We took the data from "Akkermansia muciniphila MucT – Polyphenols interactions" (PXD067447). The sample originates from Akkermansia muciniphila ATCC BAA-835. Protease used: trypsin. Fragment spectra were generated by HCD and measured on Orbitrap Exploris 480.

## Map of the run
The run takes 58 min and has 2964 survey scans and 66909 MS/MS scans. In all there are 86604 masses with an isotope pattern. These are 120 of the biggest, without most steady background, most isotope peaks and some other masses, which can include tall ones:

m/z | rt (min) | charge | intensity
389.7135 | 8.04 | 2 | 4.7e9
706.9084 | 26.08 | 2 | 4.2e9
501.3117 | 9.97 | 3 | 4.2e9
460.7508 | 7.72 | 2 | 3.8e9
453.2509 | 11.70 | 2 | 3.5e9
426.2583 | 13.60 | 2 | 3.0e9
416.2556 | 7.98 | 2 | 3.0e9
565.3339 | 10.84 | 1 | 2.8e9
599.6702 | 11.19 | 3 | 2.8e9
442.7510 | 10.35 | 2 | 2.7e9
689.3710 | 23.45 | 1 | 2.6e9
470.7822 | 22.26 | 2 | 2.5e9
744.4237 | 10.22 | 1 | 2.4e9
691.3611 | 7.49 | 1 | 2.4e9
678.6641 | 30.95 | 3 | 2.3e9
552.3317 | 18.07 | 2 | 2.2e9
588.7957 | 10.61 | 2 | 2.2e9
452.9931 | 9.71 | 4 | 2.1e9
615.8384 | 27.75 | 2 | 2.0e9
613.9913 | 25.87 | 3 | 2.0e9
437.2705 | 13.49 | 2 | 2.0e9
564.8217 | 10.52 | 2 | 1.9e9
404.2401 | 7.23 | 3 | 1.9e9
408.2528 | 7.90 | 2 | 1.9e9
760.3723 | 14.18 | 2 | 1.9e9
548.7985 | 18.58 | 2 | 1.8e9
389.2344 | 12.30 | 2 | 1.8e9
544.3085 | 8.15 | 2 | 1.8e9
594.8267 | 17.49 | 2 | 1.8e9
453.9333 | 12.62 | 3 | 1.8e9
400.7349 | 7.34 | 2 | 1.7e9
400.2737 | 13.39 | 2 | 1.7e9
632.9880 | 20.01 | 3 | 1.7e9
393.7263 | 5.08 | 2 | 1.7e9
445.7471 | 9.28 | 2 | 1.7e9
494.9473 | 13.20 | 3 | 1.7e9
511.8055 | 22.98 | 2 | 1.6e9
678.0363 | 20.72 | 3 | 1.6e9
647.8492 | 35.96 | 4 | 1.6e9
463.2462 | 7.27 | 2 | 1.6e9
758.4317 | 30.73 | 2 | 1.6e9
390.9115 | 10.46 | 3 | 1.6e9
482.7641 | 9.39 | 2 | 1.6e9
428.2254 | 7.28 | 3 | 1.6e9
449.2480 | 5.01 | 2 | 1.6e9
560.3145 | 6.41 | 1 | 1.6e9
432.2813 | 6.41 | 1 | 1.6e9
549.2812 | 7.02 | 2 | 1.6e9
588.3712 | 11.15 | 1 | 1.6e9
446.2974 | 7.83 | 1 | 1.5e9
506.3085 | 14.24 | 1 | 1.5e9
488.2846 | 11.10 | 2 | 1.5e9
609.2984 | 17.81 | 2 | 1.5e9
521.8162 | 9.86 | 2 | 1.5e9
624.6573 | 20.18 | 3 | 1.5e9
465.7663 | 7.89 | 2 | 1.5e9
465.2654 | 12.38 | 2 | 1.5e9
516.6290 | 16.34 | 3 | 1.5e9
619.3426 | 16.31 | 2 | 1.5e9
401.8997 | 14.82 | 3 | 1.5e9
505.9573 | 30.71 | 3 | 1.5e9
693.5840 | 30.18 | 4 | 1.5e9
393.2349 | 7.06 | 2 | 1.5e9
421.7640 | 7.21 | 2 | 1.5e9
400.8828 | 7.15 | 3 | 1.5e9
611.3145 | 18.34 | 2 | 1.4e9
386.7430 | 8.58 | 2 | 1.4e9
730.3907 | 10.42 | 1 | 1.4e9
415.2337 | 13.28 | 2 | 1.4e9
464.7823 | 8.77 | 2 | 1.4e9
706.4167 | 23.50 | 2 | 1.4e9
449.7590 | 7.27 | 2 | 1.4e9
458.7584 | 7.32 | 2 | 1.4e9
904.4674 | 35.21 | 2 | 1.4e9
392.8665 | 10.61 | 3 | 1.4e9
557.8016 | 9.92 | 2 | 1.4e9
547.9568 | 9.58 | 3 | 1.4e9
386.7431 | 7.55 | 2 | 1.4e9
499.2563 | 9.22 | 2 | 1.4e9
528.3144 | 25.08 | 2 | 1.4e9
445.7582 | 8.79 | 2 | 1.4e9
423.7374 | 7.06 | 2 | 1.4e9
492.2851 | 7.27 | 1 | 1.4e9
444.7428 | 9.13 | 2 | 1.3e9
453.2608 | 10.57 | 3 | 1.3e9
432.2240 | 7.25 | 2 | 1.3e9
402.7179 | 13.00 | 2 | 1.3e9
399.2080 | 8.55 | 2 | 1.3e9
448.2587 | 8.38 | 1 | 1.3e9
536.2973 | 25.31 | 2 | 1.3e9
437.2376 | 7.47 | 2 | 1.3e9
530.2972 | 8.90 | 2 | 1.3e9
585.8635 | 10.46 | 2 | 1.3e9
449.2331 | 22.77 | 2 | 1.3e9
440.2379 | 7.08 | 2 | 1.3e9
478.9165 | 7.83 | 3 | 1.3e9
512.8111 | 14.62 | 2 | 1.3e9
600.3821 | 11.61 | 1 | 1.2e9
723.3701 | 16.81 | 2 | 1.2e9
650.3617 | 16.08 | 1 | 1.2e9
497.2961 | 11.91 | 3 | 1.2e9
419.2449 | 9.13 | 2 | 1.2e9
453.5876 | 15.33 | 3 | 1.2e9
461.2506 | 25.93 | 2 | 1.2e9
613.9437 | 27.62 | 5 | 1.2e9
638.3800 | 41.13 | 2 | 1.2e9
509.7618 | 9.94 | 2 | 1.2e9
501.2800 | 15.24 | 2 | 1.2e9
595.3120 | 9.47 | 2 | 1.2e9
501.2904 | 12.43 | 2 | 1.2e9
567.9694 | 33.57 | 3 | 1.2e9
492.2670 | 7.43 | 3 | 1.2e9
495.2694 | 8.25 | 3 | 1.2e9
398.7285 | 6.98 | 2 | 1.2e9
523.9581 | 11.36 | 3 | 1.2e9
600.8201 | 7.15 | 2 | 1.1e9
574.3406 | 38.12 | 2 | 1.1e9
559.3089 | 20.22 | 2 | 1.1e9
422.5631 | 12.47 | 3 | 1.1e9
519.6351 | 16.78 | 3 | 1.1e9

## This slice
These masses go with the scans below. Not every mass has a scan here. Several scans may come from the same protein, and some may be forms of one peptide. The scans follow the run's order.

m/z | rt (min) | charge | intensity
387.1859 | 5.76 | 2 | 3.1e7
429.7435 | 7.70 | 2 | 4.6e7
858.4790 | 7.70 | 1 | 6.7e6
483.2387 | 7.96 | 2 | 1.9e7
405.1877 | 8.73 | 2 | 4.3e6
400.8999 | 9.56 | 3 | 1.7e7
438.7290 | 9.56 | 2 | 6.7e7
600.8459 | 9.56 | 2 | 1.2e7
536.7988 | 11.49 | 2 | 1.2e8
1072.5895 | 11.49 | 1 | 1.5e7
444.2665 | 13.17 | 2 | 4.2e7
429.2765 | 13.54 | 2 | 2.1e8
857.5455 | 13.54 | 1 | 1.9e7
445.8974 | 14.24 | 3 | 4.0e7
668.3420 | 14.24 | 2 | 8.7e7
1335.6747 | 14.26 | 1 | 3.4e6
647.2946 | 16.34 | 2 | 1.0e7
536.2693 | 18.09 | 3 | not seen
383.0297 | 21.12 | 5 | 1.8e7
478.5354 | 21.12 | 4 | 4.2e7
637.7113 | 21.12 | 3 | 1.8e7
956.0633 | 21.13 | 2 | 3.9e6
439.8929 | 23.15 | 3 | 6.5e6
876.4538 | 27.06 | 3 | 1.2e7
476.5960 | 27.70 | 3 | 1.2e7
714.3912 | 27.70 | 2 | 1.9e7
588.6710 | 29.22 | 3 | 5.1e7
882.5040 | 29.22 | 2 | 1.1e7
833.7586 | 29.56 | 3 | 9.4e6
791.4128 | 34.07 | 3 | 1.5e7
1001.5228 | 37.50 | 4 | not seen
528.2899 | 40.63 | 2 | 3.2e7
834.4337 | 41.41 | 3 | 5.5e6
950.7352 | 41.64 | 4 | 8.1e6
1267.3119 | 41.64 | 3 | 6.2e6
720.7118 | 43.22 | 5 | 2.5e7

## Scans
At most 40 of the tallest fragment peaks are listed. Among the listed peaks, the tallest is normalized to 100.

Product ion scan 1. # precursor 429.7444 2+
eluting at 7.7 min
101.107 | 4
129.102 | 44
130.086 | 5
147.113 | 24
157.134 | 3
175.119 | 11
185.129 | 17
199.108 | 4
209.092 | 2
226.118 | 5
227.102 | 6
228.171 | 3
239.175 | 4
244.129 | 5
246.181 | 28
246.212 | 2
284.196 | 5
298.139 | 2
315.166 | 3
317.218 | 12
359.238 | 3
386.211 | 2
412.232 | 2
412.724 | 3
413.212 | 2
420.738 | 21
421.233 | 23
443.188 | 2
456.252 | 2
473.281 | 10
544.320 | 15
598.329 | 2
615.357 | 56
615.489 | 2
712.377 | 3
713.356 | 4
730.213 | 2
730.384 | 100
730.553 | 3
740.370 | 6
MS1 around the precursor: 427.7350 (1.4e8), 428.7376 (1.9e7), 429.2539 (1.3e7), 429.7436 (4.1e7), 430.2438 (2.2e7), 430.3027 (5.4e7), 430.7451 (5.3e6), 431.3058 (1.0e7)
Likeliest peptide: KDAANALR
Confidence in the match: 99%
Could also be: none close
Explained peaks: 101.11 is a1; 157.13 is internal AL-CO; 175.12 is y1; 185.13 is internal AL; 226.12 is b2-H2O; 227.10 is b2-NH3; 244.13 is b2; 298.14 is b3-NH3; 315.17 is b3; 359.24 is y3; 420.74 is precursor-H2O++; 421.23 is precursor-NH3++; 456.25 is y4-NH3; 473.28 is y4; 544.32 is y5; 598.33 is y6-NH3; 615.36 is y6; 712.38 is y7-H2O; 713.36 is y7-NH3; 730.38 is y7

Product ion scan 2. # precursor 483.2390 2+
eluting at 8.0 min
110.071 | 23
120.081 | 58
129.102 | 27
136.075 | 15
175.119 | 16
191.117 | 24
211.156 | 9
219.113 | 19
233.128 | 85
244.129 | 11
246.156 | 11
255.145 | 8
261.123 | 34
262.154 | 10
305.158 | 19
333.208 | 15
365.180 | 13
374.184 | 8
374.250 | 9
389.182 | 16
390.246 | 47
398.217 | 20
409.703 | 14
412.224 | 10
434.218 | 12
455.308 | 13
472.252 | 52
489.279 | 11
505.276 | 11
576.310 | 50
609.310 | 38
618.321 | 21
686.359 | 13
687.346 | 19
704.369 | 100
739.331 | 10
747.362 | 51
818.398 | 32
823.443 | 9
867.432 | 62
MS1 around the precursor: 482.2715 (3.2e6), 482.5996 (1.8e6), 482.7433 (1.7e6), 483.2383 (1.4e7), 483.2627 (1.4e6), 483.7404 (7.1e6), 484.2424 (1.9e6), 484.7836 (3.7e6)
Likeliest peptide: FAEEDAKR
Confidence in the match: 98%
Could also be: none close
Explained peaks: 120.08 is immonium F; 175.12 is y1; 191.12 is a2; 219.11 is b2; 365.18 is y6-H2O++; 374.18 is y6++; 374.25 is y3; 409.70 is y7++; 472.25 is y4-NH3; 489.28 is y4; 618.32 is y5; 747.36 is y6; 818.40 is y7

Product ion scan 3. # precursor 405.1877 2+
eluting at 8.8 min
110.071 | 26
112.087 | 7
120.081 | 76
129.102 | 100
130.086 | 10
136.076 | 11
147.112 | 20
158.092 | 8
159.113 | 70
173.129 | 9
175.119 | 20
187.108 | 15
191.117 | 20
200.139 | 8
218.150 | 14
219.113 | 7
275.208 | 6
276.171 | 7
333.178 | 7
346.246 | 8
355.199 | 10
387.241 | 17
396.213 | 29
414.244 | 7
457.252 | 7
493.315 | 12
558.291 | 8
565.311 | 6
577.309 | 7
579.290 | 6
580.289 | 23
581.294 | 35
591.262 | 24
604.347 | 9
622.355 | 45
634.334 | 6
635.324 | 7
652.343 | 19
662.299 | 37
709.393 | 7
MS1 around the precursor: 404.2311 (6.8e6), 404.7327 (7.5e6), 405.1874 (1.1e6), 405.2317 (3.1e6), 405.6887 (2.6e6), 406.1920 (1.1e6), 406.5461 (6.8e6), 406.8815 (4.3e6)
Compared with scan 2, this peptide measures about 156.10 Da lighter. The peaks in common include scan 2's b2. Shifted by that mass: scan 2's y3 to 218.15 (y2 here), y4 to 333.18 (y3 here), y6 to 591.26 (y5 here), y7 to 662.30 (y6 here).
Likeliest peptide: FAEEDAK
Confidence in the match: 99%
Could also be: none close
Explained peaks: 120.08 is immonium F; 129.10 is y1-H2O; 130.09 is y1-NH3; 147.11 is y1; 191.12 is a2; 200.14 is y2-H2O; 218.15 is y2; 219.11 is b2; 333.18 is y3; 591.26 is y5; 662.30 is y6

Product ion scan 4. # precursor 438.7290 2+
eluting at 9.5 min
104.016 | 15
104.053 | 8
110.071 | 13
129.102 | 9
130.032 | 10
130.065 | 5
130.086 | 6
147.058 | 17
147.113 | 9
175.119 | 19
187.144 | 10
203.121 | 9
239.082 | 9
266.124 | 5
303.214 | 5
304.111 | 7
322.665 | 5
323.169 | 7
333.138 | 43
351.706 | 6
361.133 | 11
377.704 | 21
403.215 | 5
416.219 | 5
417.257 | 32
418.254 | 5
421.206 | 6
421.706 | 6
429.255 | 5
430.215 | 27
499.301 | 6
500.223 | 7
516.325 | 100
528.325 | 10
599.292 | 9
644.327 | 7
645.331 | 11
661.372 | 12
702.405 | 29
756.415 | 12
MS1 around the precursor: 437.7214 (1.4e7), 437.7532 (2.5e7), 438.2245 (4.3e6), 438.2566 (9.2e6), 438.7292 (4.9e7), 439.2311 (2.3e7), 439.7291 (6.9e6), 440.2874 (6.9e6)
Likeliest peptide: HQYAVMK
Confidence in the match: 55%
Could also be: none of these 45%
Explained peaks: 104.05 is immonium M; 110.07 is immonium H; 129.10 is y1-H2O; 130.09 is y1-NH3; 147.11 is y1; 266.12 is b2; 430.22 is precursor-NH3++; 500.22 is b4; 599.29 is b5

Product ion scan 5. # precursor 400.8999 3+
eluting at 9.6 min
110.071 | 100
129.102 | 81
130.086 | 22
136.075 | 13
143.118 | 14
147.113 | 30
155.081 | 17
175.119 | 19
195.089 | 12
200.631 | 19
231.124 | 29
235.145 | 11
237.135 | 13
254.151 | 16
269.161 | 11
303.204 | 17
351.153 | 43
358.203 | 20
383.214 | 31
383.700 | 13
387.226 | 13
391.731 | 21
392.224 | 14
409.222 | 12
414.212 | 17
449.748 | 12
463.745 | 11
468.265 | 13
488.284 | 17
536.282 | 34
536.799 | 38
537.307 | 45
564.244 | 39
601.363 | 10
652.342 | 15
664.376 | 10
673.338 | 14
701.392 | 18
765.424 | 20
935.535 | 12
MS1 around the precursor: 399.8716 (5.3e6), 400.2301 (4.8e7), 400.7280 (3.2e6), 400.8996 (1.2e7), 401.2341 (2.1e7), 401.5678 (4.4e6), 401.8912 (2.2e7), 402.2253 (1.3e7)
Likeliest peptide: KHGLLDHPGVK
Confidence in the match: 99%
Could also be: none close
Explained peaks: 110.07 is immonium H; 129.10 is y1-H2O; 130.09 is y1-NH3; 147.11 is y1; 155.08 is internal PG; 195.09 is internal HG; 200.63 is y4++; 254.15 is internal PGV; 269.16 is y5++; 303.20 is y3; 358.20 is y10+++; 383.21 is y7++; 449.75 is b8++; 468.27 is y9++; 536.80 is y10++; 652.34 is y6; 664.38 is b6; 765.42 is y7; 935.54 is y9

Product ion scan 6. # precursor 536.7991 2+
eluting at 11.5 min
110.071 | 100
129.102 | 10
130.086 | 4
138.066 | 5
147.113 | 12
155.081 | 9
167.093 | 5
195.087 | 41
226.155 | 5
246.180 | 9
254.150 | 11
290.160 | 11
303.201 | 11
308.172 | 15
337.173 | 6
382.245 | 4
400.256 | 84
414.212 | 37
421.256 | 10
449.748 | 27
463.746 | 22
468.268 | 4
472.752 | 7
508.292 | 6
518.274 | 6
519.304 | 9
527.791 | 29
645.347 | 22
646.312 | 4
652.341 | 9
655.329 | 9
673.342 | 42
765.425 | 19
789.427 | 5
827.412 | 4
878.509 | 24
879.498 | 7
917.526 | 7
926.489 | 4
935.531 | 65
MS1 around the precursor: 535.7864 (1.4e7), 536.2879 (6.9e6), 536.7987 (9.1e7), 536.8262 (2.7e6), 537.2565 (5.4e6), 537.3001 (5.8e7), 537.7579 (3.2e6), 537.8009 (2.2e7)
Relative to scan 5, the neutral mass is about 128.09 Da lighter. Recurring here: scan 5's y1, y3, y6, y7, y9 and y9++.
Likeliest peptide: HGLLDHPGVK
Confidence in the match: 99%
Could also be: none close
Explained peaks: 110.07 is immonium H; 129.10 is y1-H2O; 130.09 is y1-NH3; 147.11 is y1; 155.08 is internal PG; 167.09 is a2; 195.09 is b2; 246.18 is y2; 254.15 is internal PGV; 290.16 is b3-H2O; 303.20 is y3; 308.17 is b3; 337.17 is b6++; 382.25 is y4-H2O; 400.26 is y4; 414.21 is b8++; 421.26 is b4; 463.75 is b9++; 468.27 is y9++; 518.27 is b5-H2O; 527.79 is precursor-H2O++; 645.35 is a6; 652.34 is y6; 655.33 is b6-H2O; 673.34 is b6; 765.43 is y7; 827.41 is b8; 878.51 is y8; 917.53 is y9-H2O; 926.49 is b9; 935.53 is y9

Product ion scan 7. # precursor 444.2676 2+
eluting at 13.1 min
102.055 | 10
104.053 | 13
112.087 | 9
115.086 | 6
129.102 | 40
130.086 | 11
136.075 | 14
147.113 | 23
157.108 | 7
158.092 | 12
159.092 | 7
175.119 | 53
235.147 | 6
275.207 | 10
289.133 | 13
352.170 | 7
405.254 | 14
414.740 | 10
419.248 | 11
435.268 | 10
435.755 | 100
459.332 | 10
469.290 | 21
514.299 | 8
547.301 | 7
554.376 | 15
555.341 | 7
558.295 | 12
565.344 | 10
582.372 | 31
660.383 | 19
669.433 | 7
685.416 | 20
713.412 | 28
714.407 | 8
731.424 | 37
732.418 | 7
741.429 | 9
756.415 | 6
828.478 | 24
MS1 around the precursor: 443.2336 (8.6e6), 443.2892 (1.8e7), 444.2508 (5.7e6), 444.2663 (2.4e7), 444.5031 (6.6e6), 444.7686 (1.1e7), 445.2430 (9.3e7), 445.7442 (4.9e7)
Likeliest peptide: RALQIMR
Confidence in the match: 99%
Could also be: none close
Explained peaks: 104.05 is immonium M; 112.09 is immonium R-NH3; 157.11 is y1-H2O; 158.09 is y1-NH3; 175.12 is y1; 235.15 is b4++; 289.13 is y2-NH3; 419.25 is y3; 435.76 is precursor-NH3++; 469.29 is b4; 547.30 is y4; 554.38 is a5; 565.34 is b5-NH3; 582.37 is b5; 660.38 is y5; 685.42 is a6; 713.41 is b6; 731.42 is y6

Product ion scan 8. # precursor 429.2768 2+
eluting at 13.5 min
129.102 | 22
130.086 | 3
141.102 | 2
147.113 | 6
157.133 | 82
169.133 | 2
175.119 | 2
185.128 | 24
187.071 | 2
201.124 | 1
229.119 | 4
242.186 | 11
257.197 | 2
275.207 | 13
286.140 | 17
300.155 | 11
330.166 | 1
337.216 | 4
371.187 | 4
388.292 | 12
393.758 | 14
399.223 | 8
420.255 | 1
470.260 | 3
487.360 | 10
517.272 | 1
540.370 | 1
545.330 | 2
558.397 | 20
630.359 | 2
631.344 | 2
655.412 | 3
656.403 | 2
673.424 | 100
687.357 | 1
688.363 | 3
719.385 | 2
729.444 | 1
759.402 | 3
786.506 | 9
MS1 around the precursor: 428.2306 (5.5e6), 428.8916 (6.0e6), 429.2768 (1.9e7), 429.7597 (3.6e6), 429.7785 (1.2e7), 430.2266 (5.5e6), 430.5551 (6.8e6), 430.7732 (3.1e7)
Likeliest peptide: ALDAVLKK
Confidence in the match: 99%
Could also be: none close
Explained peaks: 129.10 is y1-H2O; 130.09 is y1-NH3; 147.11 is y1; 157.13 is a2; 185.13 is b2; 187.07 is internal DA; 201.12 is internal LD-CO; 229.12 is internal LD; 242.19 is internal LK; 257.20 is y2-H2O; 275.21 is y2; 286.14 is internal DAV; 300.16 is b3; 337.22 is y6++; 388.29 is y3; 393.76 is y7++; 399.22 is internal LDAV; 470.26 is b5; 487.36 is y4; 558.40 is y5; 655.41 is y6-H2O; 656.40 is y6-NH3; 673.42 is y6; 786.51 is y7

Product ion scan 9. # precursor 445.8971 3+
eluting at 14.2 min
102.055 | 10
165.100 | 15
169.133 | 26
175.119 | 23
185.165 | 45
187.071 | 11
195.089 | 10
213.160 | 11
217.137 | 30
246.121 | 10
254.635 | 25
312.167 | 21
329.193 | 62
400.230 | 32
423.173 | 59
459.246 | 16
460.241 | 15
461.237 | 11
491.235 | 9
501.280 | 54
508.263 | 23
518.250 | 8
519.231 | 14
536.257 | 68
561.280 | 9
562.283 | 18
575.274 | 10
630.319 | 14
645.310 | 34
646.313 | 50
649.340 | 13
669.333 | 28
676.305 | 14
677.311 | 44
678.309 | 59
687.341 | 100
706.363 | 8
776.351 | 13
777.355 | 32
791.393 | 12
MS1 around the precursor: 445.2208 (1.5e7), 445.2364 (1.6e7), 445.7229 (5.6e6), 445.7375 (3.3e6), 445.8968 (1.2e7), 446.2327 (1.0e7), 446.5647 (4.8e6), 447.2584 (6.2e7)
Likeliest peptide: GHNNILGETAPGR
Confidence in the match: 99%
Could also be: none close
Explained peaks: 102.06 is immonium E; 165.10 is y3++; 175.12 is y1; 187.07 is internal GE; 195.09 is b2; 312.17 is y3-NH3; 329.19 is y3; 400.23 is y4; 423.17 is b4; 501.28 is y5; 508.26 is a5; 518.25 is b5-H2O; 519.23 is b5-NH3; 536.26 is b5; 630.32 is y6; 649.34 is b6; 669.33 is y7-H2O; 687.34 is y7; 706.36 is b7

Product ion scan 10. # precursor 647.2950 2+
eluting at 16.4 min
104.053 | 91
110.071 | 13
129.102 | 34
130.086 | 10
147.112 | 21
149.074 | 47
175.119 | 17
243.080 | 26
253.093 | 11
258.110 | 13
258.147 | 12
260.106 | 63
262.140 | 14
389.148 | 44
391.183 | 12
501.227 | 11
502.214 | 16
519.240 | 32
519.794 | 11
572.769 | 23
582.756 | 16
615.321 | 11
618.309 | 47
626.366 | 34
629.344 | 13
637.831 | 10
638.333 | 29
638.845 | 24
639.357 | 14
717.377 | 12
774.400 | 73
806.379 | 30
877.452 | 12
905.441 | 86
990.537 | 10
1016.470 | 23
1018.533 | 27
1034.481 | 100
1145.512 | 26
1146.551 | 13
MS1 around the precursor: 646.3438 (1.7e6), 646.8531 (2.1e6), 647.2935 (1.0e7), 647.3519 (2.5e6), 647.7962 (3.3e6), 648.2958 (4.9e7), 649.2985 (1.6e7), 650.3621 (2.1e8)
Likeliest peptide: MQEMGVVQEDK
Confidence in the match: 99%
Could also be: none close
Explained peaks: 104.05 is immonium M; 129.10 is y1-H2O; 130.09 is y1-NH3; 147.11 is y1; 243.08 is b2-NH3; 258.11 is internal QE; 260.11 is b2; 262.14 is y2; 389.15 is b3; 391.18 is y3; 501.23 is y4-H2O; 502.21 is y4-NH3; 519.24 is y4; 572.77 is y10-H2O++; 618.31 is y5; 717.38 is y6; 774.40 is y7; 905.44 is y8; 1016.47 is y9-H2O; 1034.48 is y9; 1145.51 is y10-NH3

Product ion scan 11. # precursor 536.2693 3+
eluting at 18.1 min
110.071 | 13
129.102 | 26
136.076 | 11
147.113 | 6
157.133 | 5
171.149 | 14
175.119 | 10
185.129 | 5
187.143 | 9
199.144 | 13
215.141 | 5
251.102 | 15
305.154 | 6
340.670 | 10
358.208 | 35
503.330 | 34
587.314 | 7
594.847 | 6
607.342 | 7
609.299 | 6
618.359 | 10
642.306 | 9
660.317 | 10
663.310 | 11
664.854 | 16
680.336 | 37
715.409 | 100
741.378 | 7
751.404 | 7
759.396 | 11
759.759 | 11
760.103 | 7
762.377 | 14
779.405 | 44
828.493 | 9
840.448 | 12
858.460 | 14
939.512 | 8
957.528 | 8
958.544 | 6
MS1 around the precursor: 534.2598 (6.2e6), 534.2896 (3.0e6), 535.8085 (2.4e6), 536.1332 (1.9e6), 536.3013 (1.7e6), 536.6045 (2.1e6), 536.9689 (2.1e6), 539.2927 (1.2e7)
Likeliest peptide: DYDQARKDAANALR
Confidence in the match: 60%
Could also be: none of these 40%
Explained peaks: 136.08 is immonium Y; 175.12 is y1; 251.10 is a2; 607.34 is y11++; 664.85 is y12++

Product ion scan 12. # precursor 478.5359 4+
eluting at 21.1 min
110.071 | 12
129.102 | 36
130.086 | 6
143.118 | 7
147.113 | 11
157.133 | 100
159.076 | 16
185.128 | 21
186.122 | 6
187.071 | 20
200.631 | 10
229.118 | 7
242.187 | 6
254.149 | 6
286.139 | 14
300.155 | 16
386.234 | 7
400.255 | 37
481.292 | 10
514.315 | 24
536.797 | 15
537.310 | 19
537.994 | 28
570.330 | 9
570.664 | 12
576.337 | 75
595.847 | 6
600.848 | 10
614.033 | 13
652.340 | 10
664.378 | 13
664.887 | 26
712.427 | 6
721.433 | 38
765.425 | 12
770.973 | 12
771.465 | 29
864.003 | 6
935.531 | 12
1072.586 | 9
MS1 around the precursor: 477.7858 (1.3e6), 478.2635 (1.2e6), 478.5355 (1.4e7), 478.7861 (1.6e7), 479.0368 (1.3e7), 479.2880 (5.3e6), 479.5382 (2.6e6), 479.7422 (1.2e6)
Relative to scan 5, the neutral mass is about 710.44 Da heavier. The peaks in common include scan 5's y1, y4++, y6, y7, y9 and y10++.
Likeliest peptide: ALDAVLKKHGLLDHPGVK
Confidence in the match: 99%
Could also be: none close
Explained peaks: 110.07 is immonium H; 129.10 is y1-H2O; 130.09 is y1-NH3; 147.11 is y1; 157.13 is a2; 159.08 is internal DA-CO; 185.13 is b2; 187.07 is internal DA; 200.63 is y4++; 229.12 is internal LD; 242.19 is internal LK; 254.15 is internal PGV; 286.14 is internal DAV; 300.16 is b3; 400.26 is y4; 481.29 is y13+++; 514.32 is y14+++; 536.80 is y10++; 537.31 is y5; 537.99 is y15+++; 576.34 is y16+++; 600.85 is y11++; 614.03 is y17+++; 652.34 is y6; 664.89 is y12++; 712.43 is y13-H2O++; 721.43 is y13++; 765.43 is y7; 770.97 is y14++; 864.00 is y16++; 935.53 is y9; 1072.59 is y10

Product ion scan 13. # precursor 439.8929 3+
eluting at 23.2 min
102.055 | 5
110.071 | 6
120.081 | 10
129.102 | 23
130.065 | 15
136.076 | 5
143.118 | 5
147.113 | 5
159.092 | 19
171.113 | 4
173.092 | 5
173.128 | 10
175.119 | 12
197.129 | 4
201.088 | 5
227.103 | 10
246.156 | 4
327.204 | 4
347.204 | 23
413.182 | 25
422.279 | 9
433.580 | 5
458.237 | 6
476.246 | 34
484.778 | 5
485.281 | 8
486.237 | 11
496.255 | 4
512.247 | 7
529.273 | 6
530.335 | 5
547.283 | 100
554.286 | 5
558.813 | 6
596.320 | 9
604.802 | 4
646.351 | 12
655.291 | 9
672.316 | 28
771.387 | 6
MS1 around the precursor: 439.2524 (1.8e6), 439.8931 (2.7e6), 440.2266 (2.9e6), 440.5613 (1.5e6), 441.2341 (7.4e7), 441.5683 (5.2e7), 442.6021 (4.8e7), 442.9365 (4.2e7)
Likeliest peptide: KMPEWVAETAR
Confidence in the match: 99%
Could also be: none close
Explained peaks: 102.06 is immonium E; 143.12 is internal VA-CO; 159.09 is immonium W; 171.11 is internal VA; 173.09 is internal TA; 175.12 is y1; 201.09 is internal AE; 227.10 is internal PE; 246.16 is y2; 347.20 is y3; 413.18 is internal PEW; 458.24 is y4-H2O; 476.25 is y4; 486.24 is b4; 512.25 is internal PEWV; 529.27 is y5-H2O; 547.28 is y5; 646.35 is y6; 655.29 is b5-NH3; 672.32 is b5; 771.39 is b6

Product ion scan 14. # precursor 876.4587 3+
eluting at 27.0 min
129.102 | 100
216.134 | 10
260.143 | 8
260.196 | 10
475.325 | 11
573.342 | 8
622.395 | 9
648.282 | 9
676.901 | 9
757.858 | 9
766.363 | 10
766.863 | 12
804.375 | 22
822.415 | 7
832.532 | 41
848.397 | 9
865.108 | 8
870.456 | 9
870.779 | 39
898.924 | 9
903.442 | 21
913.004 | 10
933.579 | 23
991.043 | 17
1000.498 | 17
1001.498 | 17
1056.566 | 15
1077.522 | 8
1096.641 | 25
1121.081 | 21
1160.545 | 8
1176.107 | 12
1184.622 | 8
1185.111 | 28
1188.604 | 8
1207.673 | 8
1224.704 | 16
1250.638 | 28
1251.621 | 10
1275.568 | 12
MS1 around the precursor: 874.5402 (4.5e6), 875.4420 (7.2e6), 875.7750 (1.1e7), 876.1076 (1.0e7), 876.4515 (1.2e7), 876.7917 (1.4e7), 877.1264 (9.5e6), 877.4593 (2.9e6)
Likeliest peptide: KMQEMGVVQEDKQYTPLFSKLK
Confidence in the match: 99%
Could also be: none close
Explained peaks: 129.10 is y1-H2O; 216.13 is internal SK; 260.14 is b2; 260.20 is y2; 475.33 is y4; 573.34 is internal PLFSK; 622.40 is y5; 648.28 is b5; 676.90 is y11++; 757.86 is b13-NH3++; 766.36 is b13++; 766.86 is b13++ 13C; 804.38 is b7; 832.53 is y7; 870.46 is precursor-H2O+++; 870.78 is precursor-NH3+++; 903.44 is b8; 933.58 is y8; 1096.64 is y9; 1160.55 is b10; 1176.11 is y20-NH3++; 1184.62 is y20++; 1207.67 is y10-NH3; 1224.70 is y10; 1275.57 is b11

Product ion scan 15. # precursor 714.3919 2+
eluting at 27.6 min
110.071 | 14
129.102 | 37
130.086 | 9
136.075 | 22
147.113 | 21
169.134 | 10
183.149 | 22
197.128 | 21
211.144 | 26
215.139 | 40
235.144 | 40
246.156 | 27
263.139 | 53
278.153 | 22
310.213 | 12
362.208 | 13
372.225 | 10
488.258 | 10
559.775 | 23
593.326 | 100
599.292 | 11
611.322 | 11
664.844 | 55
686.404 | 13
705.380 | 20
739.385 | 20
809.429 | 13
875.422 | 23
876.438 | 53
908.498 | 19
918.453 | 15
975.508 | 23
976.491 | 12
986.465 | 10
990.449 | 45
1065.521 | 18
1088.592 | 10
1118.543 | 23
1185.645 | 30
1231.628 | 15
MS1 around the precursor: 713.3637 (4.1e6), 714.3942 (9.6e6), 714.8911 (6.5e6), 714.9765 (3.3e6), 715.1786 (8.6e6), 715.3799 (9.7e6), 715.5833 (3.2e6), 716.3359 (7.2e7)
Likeliest peptide: ELPLVHQYAVMK
Confidence in the match: 99%
Could also be: none close
Explained peaks: 110.07 is immonium H; 129.10 is y1-H2O; 130.09 is y1-NH3; 136.08 is immonium Y; 147.11 is y1; 183.15 is internal LP-CO; 211.14 is internal LP; 215.14 is a2; 278.15 is y2; 310.21 is internal PLV; 488.26 is y8++; 593.33 is y10++; 611.32 is y5; 705.38 is precursor-H2O++; 739.39 is y6; 876.44 is y7; 975.51 is y8; 1088.59 is y9; 1185.65 is y10

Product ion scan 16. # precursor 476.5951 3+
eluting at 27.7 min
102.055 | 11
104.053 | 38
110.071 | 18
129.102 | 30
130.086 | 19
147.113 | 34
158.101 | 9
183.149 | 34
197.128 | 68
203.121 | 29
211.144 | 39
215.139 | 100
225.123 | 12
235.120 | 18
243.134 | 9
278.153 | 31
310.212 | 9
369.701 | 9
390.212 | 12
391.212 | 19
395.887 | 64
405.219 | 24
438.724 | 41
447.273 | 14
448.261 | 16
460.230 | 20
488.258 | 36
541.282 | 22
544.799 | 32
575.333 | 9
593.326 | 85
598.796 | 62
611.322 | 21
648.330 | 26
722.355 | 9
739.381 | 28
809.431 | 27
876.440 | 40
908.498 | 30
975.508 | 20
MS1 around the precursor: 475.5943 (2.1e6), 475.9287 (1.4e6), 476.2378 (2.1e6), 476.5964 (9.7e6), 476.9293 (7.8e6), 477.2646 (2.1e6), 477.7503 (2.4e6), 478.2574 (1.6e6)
The same neutral mass as scan 15, at another charge and at about the same time. Recurring here: that scan's y1, y2, y5, y6, y7, y8, y8++ and y10++.
Likeliest peptide: ELPLVHQYAVMK
Confidence in the match: 99%
Could also be: none close
Explained peaks: 102.06 is a1; 104.05 is immonium M; 110.07 is immonium H; 129.10 is y1-H2O; 130.09 is y1-NH3; 147.11 is y1; 183.15 is internal LP-CO; 211.14 is internal LP; 215.14 is a2; 225.12 is b2-H2O; 243.13 is b2; 278.15 is y2; 310.21 is internal PLV; 395.89 is y10+++; 438.72 is y7++; 447.27 is internal PLVH; 448.26 is y4; 488.26 is y8++; 544.80 is y9++; 575.33 is internal PLVHQ; 593.33 is y10++; 611.32 is y5; 722.36 is y6-NH3; 739.38 is y6; 876.44 is y7; 975.51 is y8

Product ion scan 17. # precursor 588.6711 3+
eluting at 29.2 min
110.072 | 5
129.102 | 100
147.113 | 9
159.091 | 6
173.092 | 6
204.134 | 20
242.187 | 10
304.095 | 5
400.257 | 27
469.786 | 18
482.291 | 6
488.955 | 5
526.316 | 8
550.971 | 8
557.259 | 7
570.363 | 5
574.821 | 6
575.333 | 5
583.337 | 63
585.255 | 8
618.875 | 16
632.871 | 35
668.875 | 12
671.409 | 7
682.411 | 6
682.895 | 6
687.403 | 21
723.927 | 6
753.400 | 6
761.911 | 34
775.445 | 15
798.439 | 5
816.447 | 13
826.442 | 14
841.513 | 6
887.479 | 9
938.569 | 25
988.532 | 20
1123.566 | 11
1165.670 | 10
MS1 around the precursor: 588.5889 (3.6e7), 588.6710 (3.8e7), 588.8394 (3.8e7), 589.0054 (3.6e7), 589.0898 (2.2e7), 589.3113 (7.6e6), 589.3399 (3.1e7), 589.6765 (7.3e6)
Likeliest peptide: LKWFNHPGLTGLPVGK
Confidence in the match: 99%
Could also be: none close
Explained peaks: 110.07 is immonium H; 129.10 is y1-H2O; 147.11 is y1; 159.09 is immonium W; 204.13 is y2; 242.19 is b2; 400.26 is y4; 469.79 is y10++; 570.36 is y6; 575.33 is b4; 585.26 is internal WFNH; 668.88 is y13++; 671.41 is y7; 753.40 is y14-NH3++; 761.91 is y14++; 798.44 is a6; 826.44 is b6; 841.51 is y9; 938.57 is y10
Likely also present: KLTDRPIVAGNVVTAEGAADLIK (4+), giving 687.40 is y7; 816.45 is y8; 887.48 is y9; 988.53 is y10; 1165.67 is b11

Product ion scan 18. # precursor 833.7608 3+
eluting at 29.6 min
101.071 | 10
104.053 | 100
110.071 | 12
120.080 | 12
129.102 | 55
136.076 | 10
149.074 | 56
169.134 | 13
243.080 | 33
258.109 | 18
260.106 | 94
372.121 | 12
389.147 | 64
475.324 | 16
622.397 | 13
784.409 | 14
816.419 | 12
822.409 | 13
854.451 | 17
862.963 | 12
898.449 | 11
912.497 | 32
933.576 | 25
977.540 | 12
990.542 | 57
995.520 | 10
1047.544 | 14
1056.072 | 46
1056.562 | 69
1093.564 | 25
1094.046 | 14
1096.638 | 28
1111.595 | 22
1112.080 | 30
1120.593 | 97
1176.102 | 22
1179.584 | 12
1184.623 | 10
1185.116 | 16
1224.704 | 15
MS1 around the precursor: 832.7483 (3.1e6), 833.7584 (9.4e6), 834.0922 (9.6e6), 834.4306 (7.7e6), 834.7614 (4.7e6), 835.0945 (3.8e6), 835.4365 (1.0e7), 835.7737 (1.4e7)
Relative to scan 14, this peptide measures about 128.09 Da lighter. Recurring here: scan 14's y4, y5, y8, y9, y10 and y20++.
Likeliest peptide: MQEMGVVQEDKQYTPLFSKLK
Confidence in the match: 99%
Could also be: none close
Explained peaks: 101.07 is immonium Q; 104.05 is immonium M; 120.08 is immonium F; 129.10 is y1-H2O; 136.08 is immonium Y; 243.08 is b2-NH3; 258.11 is internal QE; 260.11 is b2; 372.12 is b3-NH3; 389.15 is b3; 475.32 is y4; 622.40 is y5; 854.45 is y14-NH3++; 862.96 is y14++; 912.50 is y15++; 933.58 is y8; 990.54 is y17++; 1047.54 is y18-NH3++; 1056.07 is y18++; 1096.64 is y9; 1111.60 is y19-H2O++; 1112.08 is y19-NH3++; 1120.59 is y19++; 1176.10 is y20-NH3++; 1184.62 is y20++; 1185.12 is y20++ 13C; 1224.70 is y10

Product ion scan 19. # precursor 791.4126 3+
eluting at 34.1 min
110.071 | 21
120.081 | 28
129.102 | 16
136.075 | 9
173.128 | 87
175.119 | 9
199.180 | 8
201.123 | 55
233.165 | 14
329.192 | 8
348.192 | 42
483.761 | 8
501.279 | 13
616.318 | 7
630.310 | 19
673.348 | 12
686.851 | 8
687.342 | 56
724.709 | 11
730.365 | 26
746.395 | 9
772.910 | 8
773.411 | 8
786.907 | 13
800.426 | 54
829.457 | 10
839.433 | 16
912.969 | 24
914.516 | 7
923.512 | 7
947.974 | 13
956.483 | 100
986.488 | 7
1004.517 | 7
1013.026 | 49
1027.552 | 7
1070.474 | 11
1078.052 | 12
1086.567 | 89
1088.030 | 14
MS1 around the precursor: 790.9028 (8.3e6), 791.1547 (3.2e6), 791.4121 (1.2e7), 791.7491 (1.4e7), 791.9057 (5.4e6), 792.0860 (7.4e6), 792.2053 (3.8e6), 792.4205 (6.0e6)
Compared with scan 9, this peptide measures about 1036.55 Da heavier. Recurring here: scan 9's y1, y3, y5 and y7.
Likeliest peptide: TVFISFWRGHNNILGETAPGR
Confidence in the match: 99%
Could also be: none close
Explained peaks: 110.07 is immonium H; 120.08 is immonium F; 173.13 is a2; 175.12 is y1; 201.12 is b2; 329.19 is y3; 348.19 is b3; 501.28 is y5; 616.32 is b10++; 673.35 is b11++; 687.34 is y7; 724.71 is y19+++; 730.37 is b12++; 746.40 is y14++; 786.91 is b13++; 800.43 is y8; 839.43 is y15++; 912.97 is y16++; 947.97 is y17-NH3++; 956.48 is y17++; 1004.52 is y18-NH3++; 1013.03 is y18++; 1027.55 is y10; 1078.05 is y19-NH3++; 1086.57 is y19++

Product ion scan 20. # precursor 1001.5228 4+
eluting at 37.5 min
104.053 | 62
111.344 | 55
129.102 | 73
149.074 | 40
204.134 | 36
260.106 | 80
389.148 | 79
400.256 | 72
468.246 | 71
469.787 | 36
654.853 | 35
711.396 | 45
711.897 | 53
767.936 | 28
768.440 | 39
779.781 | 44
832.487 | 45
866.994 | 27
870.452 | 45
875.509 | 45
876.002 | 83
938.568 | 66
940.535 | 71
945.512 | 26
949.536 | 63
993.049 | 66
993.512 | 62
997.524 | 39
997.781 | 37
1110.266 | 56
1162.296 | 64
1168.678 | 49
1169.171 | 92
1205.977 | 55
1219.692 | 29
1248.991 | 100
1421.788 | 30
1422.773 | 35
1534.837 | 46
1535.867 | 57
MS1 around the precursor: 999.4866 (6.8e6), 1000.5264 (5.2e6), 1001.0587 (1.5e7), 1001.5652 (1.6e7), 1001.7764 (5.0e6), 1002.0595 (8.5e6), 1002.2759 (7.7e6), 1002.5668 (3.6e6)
Relative to scan 17, the neutral mass is about 2239.07 Da heavier. Recurring here: that scan's y2, y4, y10 and y10++.
Likeliest peptide: MQEMGVVQEDKQYTPLFSKLKWFNHPGLTGLPVGK
Confidence in the match: 60%
Could also be: none of these 40%
Explained peaks: 104.05 is immonium M; 129.10 is y1-H2O; 204.13 is y2; 260.11 is b2; 389.15 is b3; 400.26 is y4; 469.79 is y10++; 938.57 is y10; 1168.68 is y21++; 1169.17 is y21++ 13C

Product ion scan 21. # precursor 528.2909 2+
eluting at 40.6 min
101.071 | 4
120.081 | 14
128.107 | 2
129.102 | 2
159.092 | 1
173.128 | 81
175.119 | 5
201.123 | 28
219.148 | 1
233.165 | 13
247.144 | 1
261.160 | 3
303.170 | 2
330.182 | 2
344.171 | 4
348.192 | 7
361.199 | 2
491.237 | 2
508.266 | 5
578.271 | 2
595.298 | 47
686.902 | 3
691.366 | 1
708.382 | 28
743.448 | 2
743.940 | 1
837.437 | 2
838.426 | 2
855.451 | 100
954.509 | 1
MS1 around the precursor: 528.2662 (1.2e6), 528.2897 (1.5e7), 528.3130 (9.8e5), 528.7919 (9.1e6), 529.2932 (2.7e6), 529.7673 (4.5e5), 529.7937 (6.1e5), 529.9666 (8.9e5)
Against scan 19, this peptide measures about 1316.65 Da lighter. Recurring here: that scan's b2, b3 and y1.
Likeliest peptide: TVFISFWR
Confidence in the match: 90%
Could also be: none close
Explained peaks: 120.08 is immonium F; 159.09 is immonium W; 173.13 is a2; 175.12 is y1; 201.12 is b2; 219.15 is internal VF-CO; 233.17 is internal FI-CO; 247.14 is internal VF; 261.16 is internal FI; 330.18 is b3-H2O; 344.17 is y2-NH3; 348.19 is b3; 361.20 is y2; 491.24 is y3-NH3; 508.27 is y3; 578.27 is y4-NH3; 595.30 is y4; 708.38 is y5; 837.44 is y6-H2O; 838.43 is y6-NH3; 855.45 is y6

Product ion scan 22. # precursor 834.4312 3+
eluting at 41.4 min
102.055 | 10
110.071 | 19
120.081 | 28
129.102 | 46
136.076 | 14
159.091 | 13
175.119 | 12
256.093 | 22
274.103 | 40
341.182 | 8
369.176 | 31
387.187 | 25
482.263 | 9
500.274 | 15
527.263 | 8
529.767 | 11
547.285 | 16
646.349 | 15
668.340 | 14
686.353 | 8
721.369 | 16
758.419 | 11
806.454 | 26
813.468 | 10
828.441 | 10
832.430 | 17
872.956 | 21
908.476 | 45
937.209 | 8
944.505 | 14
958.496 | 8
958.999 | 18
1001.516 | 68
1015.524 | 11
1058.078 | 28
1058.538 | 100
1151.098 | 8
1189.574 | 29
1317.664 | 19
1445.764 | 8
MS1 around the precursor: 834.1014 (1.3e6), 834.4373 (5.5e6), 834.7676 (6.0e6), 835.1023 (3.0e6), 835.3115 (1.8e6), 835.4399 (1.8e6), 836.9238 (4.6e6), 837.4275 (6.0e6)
Compared with scan 13, this peptide measures about 1183.61 Da heavier. Shared peaks include that scan's y1, y5 and y6.
Likeliest peptide: DGTLLWAGEIKKMPEWVAETAR
Confidence in the match: 99%
Could also be: none close
Explained peaks: 102.06 is immonium E; 159.09 is immonium W; 175.12 is y1; 256.09 is b3-H2O; 274.10 is b3; 369.18 is b4-H2O; 387.19 is b4; 482.26 is b5-H2O; 500.27 is b5; 529.77 is y9++; 547.29 is y5; 646.35 is y6; 668.34 is b6-H2O; 686.35 is b6; 828.44 is precursor-H2O+++; 832.43 is y7; 872.96 is y15++; 908.48 is y16++; 1001.52 is y17++; 1058.54 is y9; 1189.57 is y10; 1317.66 is y11; 1445.76 is y12

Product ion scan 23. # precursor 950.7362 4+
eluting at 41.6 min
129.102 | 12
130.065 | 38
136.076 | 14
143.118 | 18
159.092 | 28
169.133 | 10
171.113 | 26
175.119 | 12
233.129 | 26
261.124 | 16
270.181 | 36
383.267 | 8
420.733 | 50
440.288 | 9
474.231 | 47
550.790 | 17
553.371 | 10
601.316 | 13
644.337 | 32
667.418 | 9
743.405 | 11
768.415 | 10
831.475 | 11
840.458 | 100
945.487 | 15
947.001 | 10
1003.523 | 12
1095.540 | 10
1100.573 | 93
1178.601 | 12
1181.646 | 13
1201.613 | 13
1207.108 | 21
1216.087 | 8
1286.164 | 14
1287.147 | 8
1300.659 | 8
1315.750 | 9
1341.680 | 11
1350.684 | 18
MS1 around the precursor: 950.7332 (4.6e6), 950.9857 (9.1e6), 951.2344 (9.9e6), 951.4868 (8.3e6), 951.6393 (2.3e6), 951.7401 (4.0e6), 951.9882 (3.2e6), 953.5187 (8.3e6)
Likeliest peptide: AVVLGLNPSAEKQMRDYLSGPEGWTPYPVGIPSDR
Confidence in the match: 90%
Could also be: none close
Explained peaks: 136.08 is immonium Y; 143.12 is a2; 159.09 is immonium W; 171.11 is b2; 175.12 is y1; 233.13 is internal PY-CO; 261.12 is internal PY; 270.18 is b3; 383.27 is b4; 420.73 is y8++; 440.29 is b5; 474.23 is y4; 550.79 is y10++; 553.37 is b6; 601.32 is y11++; 644.34 is y6; 667.42 is b7; 743.41 is y7; 840.46 is y8; 1003.52 is y9; 1100.57 is y10; 1178.60 is b22++; 1201.61 is y11; 1207.11 is b23++; 1341.68 is b25-H2O++; 1350.68 is b25++

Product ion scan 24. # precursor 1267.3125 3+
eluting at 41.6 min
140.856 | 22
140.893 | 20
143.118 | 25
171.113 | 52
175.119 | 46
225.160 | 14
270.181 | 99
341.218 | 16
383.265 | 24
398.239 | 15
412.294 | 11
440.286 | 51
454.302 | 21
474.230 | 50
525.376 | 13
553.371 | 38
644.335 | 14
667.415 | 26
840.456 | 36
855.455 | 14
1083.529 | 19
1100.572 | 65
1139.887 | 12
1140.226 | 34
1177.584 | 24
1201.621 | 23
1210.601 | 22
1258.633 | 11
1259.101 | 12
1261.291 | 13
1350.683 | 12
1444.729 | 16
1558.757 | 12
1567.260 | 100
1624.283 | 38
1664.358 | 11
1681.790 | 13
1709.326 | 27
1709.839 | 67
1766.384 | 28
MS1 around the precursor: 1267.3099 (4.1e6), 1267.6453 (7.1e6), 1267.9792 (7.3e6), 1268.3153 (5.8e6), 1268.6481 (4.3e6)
Same neutral mass as scan 23, at another charge and at about the same time. Shared peaks include that scan's b7, b25++, y1, y4, y6, y8, y10 and y11.
Likeliest peptide: AVVLGLNPSAEKQMRDYLSGPEGWTPYPVGIPSDR
Confidence in the match: 90%
Could also be: none close
Explained peaks: 143.12 is a2; 171.11 is b2; 175.12 is y1; 270.18 is b3; 383.27 is b4; 398.24 is internal LGLN; 412.29 is a5; 440.29 is b5; 474.23 is y4; 525.38 is a6; 553.37 is b6; 644.34 is y6; 667.42 is b7; 840.46 is y8; 855.46 is b16++; 1100.57 is y10; 1177.58 is y32+++; 1201.62 is y11; 1210.60 is y33+++; 1350.68 is b25++; 1444.73 is y13; 1567.26 is y28++; 1624.28 is y29++; 1709.33 is y31++; 1709.84 is y16-H2O

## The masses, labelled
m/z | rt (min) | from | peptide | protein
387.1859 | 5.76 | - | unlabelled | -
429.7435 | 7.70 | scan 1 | KDAANALR | Redoxin domain protein (B2UMF4)
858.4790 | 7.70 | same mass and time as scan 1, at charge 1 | KDAANALR | Redoxin domain protein (B2UMF4)
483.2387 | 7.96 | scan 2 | FAEEDAKR | Redoxin domain protein (B2UMF4)
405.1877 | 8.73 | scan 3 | FAEEDAK | Redoxin domain protein (B2UMF4)
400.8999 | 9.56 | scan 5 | KHGLLDHPGVK | Redoxin domain protein (B2UMF4)
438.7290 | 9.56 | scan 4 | HQYAVMK (uncertain) | Redoxin domain protein (B2UMF4), if the peptide is right
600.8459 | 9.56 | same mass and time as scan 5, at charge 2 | KHGLLDHPGVK | Redoxin domain protein (B2UMF4)
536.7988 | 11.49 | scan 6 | HGLLDHPGVK | Redoxin domain protein (B2UMF4)
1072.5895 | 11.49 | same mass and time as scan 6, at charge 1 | HGLLDHPGVK | Redoxin domain protein (B2UMF4)
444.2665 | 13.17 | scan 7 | RALQIMR | Redoxin domain protein (B2UMF4)
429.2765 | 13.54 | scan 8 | ALDAVLKK | Redoxin domain protein (B2UMF4)
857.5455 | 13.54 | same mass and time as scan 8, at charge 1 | ALDAVLKK | Redoxin domain protein (B2UMF4)
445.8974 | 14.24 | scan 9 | GHNNILGETAPGR | Redoxin domain protein (B2UMF4)
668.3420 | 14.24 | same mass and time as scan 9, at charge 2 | GHNNILGETAPGR | Redoxin domain protein (B2UMF4)
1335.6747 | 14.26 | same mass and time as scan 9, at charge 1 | GHNNILGETAPGR | Redoxin domain protein (B2UMF4)
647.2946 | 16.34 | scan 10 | MQEMGVVQEDK | Redoxin domain protein (B2UMF4)
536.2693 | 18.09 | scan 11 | DYDQARKDAANALR (uncertain) | Redoxin domain protein (B2UMF4), if the peptide is right
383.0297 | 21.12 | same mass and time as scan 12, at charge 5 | ALDAVLKKHGLLDHPGVK | Redoxin domain protein (B2UMF4)
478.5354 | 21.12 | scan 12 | ALDAVLKKHGLLDHPGVK | Redoxin domain protein (B2UMF4)
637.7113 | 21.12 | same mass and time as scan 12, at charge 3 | ALDAVLKKHGLLDHPGVK | Redoxin domain protein (B2UMF4)
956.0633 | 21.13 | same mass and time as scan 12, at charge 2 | ALDAVLKKHGLLDHPGVK | Redoxin domain protein (B2UMF4)
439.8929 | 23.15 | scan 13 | KMPEWVAETAR | Redoxin domain protein (B2UMF4)
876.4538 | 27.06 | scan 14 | KMQEMGVVQEDKQYTPLFSKLK | Redoxin domain protein (B2UMF4)
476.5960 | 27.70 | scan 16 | ELPLVHQYAVMK | Redoxin domain protein (B2UMF4)
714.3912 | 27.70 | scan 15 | ELPLVHQYAVMK | Redoxin domain protein (B2UMF4)
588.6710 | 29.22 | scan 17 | LKWFNHPGLTGLPVGK | Redoxin domain protein (B2UMF4)
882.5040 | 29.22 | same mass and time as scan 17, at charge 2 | LKWFNHPGLTGLPVGK | Redoxin domain protein (B2UMF4)
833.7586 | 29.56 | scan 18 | MQEMGVVQEDKQYTPLFSKLK | Redoxin domain protein (B2UMF4)
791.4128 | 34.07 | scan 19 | TVFISFWRGHNNILGETAPGR | Redoxin domain protein (B2UMF4)
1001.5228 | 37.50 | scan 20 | MQEMGVVQEDKQYTPLFSKLKWFNHPGLTGLPVGK (uncertain) | Redoxin domain protein (B2UMF4), if the peptide is right
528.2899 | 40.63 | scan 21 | TVFISFWR | Redoxin domain protein (B2UMF4)
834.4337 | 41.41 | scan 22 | DGTLLWAGEIKKMPEWVAETAR | Redoxin domain protein (B2UMF4)
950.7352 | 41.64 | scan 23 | AVVLGLNPSAEKQMRDYLSGPEGWTPYPVGIPSDR | Redoxin domain protein (B2UMF4)
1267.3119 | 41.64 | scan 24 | AVVLGLNPSAEKQMRDYLSGPEGWTPYPVGIPSDR | Redoxin domain protein (B2UMF4)
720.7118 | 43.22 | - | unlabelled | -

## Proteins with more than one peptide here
- Scans 1, 2, 3, 5, 6, 7, 8, 9, 10, 12, 13, 14, 15, 16, 17, 18, 19, 21, 22, 23 and 24: 19 peptides of Redoxin domain protein (Amuc_0260, B2UMF4). These scans cover residues 391-500, 522-543, 552-559, 664-670 and 703-722 of its 730 residues. Scans 4, 11 and 20 may belong here too.